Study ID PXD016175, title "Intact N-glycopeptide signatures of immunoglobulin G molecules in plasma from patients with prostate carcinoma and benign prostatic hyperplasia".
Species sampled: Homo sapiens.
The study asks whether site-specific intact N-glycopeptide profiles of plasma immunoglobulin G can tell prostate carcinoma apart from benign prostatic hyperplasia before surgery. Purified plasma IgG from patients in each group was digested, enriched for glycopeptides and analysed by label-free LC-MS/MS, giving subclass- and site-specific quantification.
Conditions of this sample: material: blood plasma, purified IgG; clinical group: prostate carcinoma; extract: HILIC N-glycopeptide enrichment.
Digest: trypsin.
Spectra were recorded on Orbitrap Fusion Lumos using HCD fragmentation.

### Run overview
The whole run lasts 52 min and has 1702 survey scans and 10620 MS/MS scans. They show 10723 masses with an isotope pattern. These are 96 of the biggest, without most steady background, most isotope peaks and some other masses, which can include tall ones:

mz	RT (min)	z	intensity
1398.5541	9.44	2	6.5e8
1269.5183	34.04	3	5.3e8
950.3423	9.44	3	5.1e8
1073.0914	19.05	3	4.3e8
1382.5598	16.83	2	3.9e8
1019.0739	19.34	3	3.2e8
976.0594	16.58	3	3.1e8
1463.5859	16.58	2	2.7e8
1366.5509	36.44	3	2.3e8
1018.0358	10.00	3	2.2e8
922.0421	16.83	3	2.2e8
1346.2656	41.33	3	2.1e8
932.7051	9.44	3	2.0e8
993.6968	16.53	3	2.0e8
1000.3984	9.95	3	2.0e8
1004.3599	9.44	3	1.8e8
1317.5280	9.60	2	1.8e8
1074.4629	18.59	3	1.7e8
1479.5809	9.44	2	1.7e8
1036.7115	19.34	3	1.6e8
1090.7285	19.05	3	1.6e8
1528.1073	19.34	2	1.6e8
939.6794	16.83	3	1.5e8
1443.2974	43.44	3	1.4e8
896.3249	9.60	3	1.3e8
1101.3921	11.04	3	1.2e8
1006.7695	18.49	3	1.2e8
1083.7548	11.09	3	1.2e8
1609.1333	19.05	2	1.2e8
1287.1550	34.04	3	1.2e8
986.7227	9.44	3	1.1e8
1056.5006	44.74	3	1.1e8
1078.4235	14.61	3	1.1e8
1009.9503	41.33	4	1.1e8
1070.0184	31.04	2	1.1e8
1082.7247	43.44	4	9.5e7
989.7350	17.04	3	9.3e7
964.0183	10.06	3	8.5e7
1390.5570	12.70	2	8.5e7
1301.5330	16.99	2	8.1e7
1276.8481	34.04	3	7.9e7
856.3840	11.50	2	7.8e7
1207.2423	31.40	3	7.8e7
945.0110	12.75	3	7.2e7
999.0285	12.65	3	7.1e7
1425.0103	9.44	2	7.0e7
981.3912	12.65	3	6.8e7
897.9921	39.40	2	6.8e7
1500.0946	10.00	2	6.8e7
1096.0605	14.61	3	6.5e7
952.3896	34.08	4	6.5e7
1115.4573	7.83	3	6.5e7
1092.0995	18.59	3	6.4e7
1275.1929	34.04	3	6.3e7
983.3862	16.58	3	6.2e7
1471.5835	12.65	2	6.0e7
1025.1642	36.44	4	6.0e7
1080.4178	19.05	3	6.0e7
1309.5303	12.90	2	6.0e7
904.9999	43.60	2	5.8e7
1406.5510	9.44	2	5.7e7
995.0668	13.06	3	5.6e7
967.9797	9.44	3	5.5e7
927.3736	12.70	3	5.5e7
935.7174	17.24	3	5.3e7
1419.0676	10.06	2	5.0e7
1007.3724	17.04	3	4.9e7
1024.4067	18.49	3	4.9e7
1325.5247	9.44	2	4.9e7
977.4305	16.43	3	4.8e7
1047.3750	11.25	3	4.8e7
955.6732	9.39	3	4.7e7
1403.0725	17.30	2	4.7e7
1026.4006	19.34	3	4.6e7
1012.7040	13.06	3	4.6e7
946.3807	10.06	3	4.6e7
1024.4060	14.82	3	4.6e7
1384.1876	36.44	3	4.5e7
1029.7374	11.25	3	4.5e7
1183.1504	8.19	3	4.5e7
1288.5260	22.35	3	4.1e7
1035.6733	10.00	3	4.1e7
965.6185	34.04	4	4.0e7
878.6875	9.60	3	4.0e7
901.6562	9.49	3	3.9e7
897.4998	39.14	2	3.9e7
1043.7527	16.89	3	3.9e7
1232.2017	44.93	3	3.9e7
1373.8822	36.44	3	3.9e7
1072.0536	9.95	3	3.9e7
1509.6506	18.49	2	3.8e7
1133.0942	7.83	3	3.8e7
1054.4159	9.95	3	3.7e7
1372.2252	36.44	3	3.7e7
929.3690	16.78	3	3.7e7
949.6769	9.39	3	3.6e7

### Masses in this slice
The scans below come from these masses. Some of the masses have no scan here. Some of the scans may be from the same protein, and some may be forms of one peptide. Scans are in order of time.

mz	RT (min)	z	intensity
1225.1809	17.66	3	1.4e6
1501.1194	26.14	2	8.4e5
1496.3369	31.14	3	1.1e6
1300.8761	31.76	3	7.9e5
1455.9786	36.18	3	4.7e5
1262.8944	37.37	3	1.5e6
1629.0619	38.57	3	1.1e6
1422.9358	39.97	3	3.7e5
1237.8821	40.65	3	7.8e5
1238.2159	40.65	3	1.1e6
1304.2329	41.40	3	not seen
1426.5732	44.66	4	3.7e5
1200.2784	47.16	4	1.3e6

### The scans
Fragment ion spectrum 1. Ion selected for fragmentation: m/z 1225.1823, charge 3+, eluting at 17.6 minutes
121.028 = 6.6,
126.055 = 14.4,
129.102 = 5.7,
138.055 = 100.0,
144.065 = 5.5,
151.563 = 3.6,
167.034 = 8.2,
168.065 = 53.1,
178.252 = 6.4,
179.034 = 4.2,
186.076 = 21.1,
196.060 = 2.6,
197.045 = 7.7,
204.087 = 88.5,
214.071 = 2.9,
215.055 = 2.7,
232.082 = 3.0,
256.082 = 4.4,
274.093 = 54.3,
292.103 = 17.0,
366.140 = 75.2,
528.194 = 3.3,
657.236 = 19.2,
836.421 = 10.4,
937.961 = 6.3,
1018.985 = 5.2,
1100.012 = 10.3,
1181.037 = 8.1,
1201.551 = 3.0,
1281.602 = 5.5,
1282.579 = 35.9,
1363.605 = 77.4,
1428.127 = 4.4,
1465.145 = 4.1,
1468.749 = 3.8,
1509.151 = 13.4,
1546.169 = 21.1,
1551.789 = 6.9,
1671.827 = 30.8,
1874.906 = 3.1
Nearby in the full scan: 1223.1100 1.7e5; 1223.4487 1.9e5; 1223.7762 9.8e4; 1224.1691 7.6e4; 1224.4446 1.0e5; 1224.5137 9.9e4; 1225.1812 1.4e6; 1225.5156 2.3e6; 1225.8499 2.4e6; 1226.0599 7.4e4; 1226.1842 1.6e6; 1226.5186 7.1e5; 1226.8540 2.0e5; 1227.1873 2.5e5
Labelled peaks: no assignments
Best hit: unknown

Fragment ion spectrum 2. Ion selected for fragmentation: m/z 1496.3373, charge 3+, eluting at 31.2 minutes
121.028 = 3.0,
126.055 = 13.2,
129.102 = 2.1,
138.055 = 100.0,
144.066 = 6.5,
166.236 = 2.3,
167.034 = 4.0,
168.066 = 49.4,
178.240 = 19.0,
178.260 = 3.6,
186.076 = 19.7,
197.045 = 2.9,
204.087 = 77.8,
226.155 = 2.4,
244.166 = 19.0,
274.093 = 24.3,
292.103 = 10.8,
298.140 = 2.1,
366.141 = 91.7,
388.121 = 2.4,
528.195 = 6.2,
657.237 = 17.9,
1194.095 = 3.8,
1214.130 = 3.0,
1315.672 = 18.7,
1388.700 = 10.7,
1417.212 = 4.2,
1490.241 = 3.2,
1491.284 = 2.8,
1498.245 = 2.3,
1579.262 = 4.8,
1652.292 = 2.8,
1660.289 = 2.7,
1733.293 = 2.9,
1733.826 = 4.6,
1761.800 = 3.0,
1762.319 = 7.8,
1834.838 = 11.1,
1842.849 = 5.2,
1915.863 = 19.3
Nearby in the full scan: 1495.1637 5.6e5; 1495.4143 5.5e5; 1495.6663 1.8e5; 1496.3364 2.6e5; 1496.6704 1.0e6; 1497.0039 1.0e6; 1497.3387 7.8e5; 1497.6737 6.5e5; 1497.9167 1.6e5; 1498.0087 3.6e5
Labelled peaks: no assignments
Best hit: no confident match

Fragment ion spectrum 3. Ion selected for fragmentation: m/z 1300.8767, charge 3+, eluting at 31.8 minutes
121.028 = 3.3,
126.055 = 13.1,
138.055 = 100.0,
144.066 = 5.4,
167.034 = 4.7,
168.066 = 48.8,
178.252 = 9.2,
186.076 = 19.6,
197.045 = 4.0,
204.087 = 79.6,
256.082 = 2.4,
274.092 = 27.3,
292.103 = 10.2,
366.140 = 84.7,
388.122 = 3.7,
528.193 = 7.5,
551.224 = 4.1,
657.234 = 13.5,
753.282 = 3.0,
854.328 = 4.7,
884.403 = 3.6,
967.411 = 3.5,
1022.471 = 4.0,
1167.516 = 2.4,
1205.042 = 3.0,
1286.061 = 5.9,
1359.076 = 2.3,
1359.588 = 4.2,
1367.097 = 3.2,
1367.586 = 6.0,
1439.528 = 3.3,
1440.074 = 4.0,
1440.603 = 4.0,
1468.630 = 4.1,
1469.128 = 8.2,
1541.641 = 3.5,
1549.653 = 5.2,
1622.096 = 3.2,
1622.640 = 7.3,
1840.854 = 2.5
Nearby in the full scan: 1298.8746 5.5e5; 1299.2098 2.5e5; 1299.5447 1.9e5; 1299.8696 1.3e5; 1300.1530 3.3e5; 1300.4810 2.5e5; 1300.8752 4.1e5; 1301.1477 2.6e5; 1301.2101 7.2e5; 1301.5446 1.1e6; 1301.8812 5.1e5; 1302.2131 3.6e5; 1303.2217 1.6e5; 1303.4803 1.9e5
Labelled peaks: 551.224 = y4, 753.282 = y6 +SD, 854.328 = y7 +T, 967.411 = y8 +L, 1167.516 = y10 +SL, 138.055 = ox HexNAc fragment, 144.066 = ox HexNAc fragment, 168.066 = ox HexNAc-2H2O, 186.076 = ox HexNAc-H2O, 204.087 = ox HexNAc, 274.092 = ox NeuAc-H2O, 292.103 = ox NeuAc, 366.140 = ox HexHexNAc, 528.193 = ox Hex2HexNAc, 657.234 = ox HexHexNAcNeuAc, 1022.471 = Y1^2, 1205.042 = Y3^2, 1286.061 = Y4^2, 1367.097 = Y5^2, 1840.854 = Y0
Best hit: YLPVN(HexNAc4Hex5Fuc1NeuAc1)SSLLTSDC(cam)SER
Confidence: very likely
Protein: IgGFc-binding protein (FCGBP, Q9Y6R7)

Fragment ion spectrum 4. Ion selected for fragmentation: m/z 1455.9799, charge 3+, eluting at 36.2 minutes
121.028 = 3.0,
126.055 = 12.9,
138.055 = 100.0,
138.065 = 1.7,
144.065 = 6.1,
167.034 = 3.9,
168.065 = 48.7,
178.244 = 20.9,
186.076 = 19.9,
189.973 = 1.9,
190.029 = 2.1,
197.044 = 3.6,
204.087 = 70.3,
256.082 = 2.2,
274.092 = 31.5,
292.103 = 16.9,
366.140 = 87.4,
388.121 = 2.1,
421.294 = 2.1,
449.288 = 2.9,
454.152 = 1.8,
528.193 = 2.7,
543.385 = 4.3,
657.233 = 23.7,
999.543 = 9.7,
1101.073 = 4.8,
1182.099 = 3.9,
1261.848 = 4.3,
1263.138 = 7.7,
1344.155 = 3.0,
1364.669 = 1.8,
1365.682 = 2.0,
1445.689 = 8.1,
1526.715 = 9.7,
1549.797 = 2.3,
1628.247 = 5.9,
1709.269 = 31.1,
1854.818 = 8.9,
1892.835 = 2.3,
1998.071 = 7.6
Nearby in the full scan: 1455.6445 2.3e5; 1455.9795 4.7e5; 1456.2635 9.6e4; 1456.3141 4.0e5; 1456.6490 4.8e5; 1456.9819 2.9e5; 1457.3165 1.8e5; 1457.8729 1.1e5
Labelled peaks: no assignments
Best hit: none found

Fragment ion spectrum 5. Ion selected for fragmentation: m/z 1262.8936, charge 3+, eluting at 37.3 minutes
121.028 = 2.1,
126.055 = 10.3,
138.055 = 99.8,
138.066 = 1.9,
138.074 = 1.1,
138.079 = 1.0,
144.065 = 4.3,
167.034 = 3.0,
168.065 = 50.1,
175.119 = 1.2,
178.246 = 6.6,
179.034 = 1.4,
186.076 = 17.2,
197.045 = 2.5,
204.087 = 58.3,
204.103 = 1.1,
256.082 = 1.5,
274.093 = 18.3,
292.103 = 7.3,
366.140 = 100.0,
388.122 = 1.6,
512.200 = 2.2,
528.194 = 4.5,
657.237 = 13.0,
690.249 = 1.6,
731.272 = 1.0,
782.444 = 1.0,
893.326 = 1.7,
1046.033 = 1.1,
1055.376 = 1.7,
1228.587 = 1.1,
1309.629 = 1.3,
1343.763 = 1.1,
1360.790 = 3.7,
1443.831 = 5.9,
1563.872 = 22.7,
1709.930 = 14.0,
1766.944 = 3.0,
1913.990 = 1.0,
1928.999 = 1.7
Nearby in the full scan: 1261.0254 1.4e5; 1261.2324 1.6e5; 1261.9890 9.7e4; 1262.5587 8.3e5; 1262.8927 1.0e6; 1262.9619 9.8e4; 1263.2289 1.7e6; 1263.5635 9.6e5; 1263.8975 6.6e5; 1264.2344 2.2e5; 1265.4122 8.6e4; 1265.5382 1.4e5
Labelled peaks: no assignments
Best hit: unknown

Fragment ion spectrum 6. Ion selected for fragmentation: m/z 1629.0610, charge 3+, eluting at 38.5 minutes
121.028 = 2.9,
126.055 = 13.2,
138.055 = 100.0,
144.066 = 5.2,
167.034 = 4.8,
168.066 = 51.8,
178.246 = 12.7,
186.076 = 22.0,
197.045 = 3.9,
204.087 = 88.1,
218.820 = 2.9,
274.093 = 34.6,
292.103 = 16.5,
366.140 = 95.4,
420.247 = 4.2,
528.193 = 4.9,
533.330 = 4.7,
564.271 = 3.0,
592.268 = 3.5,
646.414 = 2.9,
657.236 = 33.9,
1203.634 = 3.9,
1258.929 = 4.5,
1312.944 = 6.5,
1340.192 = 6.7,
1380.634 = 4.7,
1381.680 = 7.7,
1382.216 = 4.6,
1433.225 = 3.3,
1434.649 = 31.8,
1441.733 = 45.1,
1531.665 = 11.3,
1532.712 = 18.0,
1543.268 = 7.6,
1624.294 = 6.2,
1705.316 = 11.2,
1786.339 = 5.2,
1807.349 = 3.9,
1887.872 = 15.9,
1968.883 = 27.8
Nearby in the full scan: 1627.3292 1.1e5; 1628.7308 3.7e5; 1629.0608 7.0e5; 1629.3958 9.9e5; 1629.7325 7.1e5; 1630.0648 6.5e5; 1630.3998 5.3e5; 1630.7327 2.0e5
Labelled peaks: 420.247 = y4, 533.330 = y5 +L, 646.414 = y6 +L, 1203.634 = y10, 592.268 = b5, 564.271 = a5, 138.055 = ox HexNAc fragment, 144.066 = ox HexNAc fragment, 168.066 = ox HexNAc-2H2O, 186.076 = ox HexNAc-H2O, 204.087 = ox HexNAc, 274.093 = ox NeuAc-H2O, 292.103 = ox NeuAc, 366.140 = ox HexHexNAc, 528.193 = ox Hex2HexNAc, 657.236 = ox HexHexNAcNeuAc, 1340.192 = Y0^2, 1441.733 = Y1^2, 1543.268 = Y2^2, 1624.294 = Y3^2, 1705.316 = Y4^2, 1786.339 = Y5^2
Best hit: MVSHHN(HexNAc4Hex5NeuAc2)LTTGATLINEQWLLTTAK as its M+1 isotope
Confidence: very likely
Protein: Haptoglobin (HP, P00738) (or a close relative)

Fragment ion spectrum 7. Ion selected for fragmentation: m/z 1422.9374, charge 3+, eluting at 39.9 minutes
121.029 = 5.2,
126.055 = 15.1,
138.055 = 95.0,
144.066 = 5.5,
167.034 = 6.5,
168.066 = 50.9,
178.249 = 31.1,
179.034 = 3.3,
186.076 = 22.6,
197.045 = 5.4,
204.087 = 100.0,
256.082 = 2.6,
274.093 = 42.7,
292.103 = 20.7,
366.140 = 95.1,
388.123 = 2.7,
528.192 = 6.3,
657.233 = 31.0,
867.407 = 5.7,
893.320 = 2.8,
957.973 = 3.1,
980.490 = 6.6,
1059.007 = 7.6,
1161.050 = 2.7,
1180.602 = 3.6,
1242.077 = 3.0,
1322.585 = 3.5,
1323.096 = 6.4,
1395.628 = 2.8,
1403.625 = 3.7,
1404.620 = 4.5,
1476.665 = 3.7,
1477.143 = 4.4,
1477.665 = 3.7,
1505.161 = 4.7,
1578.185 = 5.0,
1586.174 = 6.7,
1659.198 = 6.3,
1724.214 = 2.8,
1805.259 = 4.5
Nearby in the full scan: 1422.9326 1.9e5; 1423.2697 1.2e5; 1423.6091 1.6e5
Labelled peaks: no assignments
Best hit: no confident match

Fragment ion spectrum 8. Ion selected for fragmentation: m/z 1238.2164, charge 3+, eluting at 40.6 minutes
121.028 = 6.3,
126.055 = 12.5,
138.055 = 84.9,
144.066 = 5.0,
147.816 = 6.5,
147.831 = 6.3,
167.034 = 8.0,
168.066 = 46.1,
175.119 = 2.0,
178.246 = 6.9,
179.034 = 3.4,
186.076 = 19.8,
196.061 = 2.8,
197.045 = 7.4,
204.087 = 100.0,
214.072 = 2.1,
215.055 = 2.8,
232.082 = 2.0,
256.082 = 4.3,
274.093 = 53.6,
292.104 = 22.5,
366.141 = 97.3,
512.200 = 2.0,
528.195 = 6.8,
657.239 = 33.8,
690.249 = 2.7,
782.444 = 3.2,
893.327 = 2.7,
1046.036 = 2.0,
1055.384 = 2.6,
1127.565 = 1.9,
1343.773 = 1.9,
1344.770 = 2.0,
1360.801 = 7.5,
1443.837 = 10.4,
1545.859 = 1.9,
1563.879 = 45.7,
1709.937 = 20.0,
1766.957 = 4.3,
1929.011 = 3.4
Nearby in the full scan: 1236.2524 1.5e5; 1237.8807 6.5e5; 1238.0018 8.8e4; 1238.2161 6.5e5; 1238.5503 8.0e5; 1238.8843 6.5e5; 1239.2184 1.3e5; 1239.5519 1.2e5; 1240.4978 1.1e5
Labelled peaks: no assignments
Best hit: unassigned

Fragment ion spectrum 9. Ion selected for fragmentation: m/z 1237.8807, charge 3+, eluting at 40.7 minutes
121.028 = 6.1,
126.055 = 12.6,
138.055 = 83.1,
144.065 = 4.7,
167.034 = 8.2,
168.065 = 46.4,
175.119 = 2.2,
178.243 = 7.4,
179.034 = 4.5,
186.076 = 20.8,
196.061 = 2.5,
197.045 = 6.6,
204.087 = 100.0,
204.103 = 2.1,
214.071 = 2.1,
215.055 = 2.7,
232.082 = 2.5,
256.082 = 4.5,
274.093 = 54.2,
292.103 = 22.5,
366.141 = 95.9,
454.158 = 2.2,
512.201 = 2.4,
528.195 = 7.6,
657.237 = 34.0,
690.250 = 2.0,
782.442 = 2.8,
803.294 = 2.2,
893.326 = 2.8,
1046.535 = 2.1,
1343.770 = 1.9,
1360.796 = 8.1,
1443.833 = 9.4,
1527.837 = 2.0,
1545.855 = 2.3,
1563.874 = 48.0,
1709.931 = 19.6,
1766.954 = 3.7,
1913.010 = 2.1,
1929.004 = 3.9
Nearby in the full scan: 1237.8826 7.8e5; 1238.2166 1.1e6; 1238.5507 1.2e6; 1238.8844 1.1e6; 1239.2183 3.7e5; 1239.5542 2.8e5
Labelled peaks: no assignments
Best hit: not identified

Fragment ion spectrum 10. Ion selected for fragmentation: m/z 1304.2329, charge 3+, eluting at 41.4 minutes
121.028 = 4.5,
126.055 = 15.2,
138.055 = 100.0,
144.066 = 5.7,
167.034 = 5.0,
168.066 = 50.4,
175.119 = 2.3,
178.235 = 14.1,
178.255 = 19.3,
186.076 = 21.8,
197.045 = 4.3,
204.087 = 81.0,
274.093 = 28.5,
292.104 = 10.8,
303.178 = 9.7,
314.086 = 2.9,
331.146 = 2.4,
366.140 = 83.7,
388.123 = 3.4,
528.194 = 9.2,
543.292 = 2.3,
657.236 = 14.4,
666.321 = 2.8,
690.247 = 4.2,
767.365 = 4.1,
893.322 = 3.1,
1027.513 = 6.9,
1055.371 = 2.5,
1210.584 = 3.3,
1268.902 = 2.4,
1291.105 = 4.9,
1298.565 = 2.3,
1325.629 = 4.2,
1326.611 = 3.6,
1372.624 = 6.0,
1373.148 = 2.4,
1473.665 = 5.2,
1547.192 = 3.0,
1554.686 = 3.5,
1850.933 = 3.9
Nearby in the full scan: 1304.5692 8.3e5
Labelled peaks: 175.119 = y1 +R, 303.178 = y3 +GA, 666.321 = y6 +TFD, 767.365 = y7 +T, 331.146 = b3 +GLC(cam), 543.292 = b5 +VL, 138.055 = ox HexNAc fragment, 144.066 = ox HexNAc fragment, 168.066 = ox HexNAc-2H2O, 186.076 = ox HexNAc-H2O, 204.087 = ox HexNAc, 274.093 = ox NeuAc-H2O, 292.104 = ox NeuAc, 366.140 = ox HexHexNAc, 528.194 = ox Hex2HexNAc, 657.236 = ox HexHexNAcNeuAc, 1027.513 = Y1^2, 1291.105 = Y4^2, 1850.933 = Y0
Best hit: GLC(cam)VLSVGAN(HexNAc4Hex5Fuc1NeuAc1)LTTFDGAR
Confidence: very likely
Protein: IgGFc-binding protein (FCGBP, Q9Y6R7)

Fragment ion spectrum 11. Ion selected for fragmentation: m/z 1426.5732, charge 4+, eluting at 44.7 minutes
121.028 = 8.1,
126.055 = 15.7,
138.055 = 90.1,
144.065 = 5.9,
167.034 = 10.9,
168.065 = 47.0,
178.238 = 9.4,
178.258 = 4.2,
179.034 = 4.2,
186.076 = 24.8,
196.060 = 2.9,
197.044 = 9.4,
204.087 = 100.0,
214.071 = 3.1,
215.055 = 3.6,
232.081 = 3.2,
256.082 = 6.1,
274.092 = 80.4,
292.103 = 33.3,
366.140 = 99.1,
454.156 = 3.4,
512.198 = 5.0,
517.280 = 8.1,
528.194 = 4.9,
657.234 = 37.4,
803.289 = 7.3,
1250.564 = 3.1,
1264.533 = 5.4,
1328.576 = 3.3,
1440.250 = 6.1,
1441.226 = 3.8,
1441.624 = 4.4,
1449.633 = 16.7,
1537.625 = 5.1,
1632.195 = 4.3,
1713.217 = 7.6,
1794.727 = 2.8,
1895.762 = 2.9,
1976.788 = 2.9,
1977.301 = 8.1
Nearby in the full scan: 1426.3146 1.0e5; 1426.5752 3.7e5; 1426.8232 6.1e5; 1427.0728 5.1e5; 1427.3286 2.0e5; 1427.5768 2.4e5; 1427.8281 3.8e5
Labelled peaks: no assignments
Best hit: none found

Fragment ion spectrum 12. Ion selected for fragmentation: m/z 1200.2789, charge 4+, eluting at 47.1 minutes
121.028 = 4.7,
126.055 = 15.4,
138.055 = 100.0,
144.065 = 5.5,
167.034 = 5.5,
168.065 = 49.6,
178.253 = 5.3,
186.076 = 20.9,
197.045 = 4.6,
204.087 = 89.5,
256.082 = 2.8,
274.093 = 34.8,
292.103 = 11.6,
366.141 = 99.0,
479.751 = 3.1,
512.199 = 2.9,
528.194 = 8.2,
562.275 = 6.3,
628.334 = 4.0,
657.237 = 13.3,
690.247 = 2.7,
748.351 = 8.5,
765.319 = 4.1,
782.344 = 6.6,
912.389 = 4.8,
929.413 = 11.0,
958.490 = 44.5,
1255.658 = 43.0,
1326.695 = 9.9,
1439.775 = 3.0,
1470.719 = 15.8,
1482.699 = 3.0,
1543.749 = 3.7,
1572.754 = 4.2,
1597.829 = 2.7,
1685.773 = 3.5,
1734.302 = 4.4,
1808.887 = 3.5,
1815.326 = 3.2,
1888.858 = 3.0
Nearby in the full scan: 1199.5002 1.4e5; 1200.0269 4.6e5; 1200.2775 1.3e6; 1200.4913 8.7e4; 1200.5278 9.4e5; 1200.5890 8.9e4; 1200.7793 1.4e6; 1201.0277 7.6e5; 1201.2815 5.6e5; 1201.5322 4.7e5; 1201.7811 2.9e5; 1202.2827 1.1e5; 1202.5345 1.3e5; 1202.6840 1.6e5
Labelled peaks: 562.275 = y5, 748.351 = y6 +W, 958.490 = y8 +PI, 479.751 = y8^2, 1255.658 = y11 +PSI, 628.334 = y11^2, 1326.695 = y12 +A, 1439.775 = y13 +L, 782.344 = b7, 929.413 = b8 +F, 1482.699 = b14, 765.319 = b7-NH3, 912.389 = b8-NH3, 138.055 = ox HexNAc fragment, 144.065 = ox HexNAc fragment, 168.065 = ox HexNAc-2H2O, 186.076 = ox HexNAc-H2O, 204.087 = ox HexNAc, 274.093 = ox NeuAc-H2O, 292.103 = ox NeuAc, 366.141 = ox HexHexNAc, 512.199 = ox HexHexNAcFuc, 528.194 = ox Hex2HexNAc, 657.237 = ox HexHexNAcNeuAc, 1470.719 = Y1^2, 1543.749 = Y1+Fuc^2, 1734.302 = Y4^2, 1815.326 = Y5^2
Best hit: NPNNDQVFPN(HexNAc4Hex5Fuc1NeuAc1)GTLAPSIPIWGGSWR as its M+1 isotope
Confidence: very likely
Protein: IgGFc-binding protein (FCGBP, Q9Y6R7)

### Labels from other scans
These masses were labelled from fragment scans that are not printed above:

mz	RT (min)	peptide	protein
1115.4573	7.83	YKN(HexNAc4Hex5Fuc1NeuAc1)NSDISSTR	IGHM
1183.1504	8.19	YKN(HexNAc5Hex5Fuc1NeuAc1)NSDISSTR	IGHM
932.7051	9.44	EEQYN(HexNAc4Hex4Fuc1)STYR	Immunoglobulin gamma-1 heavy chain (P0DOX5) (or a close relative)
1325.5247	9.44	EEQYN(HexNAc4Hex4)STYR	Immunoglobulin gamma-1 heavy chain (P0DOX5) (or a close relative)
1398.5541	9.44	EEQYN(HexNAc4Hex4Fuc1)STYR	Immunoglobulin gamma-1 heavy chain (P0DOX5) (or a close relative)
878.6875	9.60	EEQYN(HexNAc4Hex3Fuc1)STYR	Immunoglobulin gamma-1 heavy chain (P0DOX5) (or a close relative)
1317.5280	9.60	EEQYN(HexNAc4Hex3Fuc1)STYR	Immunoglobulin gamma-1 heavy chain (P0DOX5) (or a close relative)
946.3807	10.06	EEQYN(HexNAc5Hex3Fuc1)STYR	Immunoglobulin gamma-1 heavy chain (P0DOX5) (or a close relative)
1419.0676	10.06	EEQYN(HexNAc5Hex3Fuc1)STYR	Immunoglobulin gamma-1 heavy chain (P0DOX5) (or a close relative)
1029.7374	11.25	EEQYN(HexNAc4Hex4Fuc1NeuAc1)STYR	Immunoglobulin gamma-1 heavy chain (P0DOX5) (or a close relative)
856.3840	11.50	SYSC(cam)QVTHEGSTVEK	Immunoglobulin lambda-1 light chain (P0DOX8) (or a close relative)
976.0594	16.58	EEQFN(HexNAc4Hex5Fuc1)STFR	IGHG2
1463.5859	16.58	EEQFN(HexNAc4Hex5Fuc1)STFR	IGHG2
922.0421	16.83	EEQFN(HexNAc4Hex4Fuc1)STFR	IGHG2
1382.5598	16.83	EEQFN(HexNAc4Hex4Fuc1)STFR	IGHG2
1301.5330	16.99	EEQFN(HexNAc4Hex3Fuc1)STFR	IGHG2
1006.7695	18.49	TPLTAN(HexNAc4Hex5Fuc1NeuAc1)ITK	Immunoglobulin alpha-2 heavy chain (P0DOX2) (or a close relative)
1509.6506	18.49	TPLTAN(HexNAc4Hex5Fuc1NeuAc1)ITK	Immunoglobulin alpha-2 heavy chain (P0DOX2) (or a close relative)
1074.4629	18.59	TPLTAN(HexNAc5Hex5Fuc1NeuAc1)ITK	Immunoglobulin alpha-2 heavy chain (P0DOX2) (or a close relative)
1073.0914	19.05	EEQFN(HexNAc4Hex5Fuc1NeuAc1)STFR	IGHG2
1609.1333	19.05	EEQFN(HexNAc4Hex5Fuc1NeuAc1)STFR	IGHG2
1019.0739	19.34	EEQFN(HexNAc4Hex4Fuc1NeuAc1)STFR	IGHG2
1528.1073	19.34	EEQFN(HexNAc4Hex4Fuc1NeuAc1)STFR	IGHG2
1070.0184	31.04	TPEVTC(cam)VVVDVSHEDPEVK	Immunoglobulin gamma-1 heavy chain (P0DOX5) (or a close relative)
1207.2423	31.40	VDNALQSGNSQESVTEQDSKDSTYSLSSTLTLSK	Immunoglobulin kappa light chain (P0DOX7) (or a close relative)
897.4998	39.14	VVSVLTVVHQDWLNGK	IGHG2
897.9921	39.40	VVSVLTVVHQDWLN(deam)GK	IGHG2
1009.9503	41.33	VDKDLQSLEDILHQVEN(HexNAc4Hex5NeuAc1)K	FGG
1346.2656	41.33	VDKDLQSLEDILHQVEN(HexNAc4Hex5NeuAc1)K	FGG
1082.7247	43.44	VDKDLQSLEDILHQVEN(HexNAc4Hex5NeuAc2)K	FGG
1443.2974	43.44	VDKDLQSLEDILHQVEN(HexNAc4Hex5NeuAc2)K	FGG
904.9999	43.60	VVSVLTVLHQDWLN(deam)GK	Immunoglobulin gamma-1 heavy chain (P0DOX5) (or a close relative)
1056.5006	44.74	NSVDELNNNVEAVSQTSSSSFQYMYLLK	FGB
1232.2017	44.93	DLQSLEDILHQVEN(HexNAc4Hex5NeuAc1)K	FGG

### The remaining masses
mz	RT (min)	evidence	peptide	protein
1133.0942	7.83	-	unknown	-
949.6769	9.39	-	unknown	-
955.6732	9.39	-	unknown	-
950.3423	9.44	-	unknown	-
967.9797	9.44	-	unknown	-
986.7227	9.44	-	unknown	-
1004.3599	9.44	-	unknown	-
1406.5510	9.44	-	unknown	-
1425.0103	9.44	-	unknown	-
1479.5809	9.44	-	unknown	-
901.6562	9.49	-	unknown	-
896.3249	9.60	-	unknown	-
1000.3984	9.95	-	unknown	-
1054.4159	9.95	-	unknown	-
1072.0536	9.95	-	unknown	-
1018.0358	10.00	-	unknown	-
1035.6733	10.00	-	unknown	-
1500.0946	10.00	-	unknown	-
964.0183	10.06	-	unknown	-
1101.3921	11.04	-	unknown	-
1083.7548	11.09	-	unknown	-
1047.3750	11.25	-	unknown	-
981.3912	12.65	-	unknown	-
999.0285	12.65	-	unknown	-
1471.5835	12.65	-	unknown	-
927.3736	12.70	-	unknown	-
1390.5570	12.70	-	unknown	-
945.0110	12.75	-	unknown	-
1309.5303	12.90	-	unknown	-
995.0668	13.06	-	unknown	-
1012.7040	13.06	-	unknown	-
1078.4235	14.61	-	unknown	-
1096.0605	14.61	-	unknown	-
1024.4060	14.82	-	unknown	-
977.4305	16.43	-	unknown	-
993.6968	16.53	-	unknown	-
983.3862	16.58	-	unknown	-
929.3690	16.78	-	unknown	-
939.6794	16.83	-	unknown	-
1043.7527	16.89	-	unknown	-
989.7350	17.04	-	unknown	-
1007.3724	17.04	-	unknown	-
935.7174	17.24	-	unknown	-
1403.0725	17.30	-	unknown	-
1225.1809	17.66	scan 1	unknown	-
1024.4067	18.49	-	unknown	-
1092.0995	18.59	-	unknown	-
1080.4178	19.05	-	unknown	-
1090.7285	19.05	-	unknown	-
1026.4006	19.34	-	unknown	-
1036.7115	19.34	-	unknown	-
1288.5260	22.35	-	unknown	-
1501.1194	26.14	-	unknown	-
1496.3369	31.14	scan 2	unknown	-
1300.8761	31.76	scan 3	YLPVN(HexNAc4Hex5Fuc1NeuAc1)SSLLTSDC(cam)SER	FCGBP
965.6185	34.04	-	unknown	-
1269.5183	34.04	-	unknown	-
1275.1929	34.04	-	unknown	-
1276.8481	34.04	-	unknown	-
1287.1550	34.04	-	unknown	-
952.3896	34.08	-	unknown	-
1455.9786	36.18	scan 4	unknown	-
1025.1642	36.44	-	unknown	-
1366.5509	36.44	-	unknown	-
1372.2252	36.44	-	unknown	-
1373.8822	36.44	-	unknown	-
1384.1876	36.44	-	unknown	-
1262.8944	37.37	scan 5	unknown	-
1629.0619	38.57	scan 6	MVSHHN(HexNAc4Hex5NeuAc2)LTTGATLINEQWLLTTAK as its M+1 isotope	HP (or a close relative)
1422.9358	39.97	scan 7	unknown	-
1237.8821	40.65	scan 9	unknown	-
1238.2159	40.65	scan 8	unknown	-
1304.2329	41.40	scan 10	GLC(cam)VLSVGAN(HexNAc4Hex5Fuc1NeuAc1)LTTFDGAR	FCGBP
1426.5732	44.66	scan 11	unknown	-
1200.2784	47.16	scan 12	NPNNDQVFPN(HexNAc4Hex5Fuc1NeuAc1)GTLAPSIPIWGGSWR as its M+1 isotope	FCGBP

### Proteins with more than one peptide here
- Scans 3, 10 and 12: 3 peptides of IgGFc-binding protein (FCGBP, Q9Y6R7). These scans cover residues 1821-1845, 5182-5197 and 5233-5250 of its 5405 residues.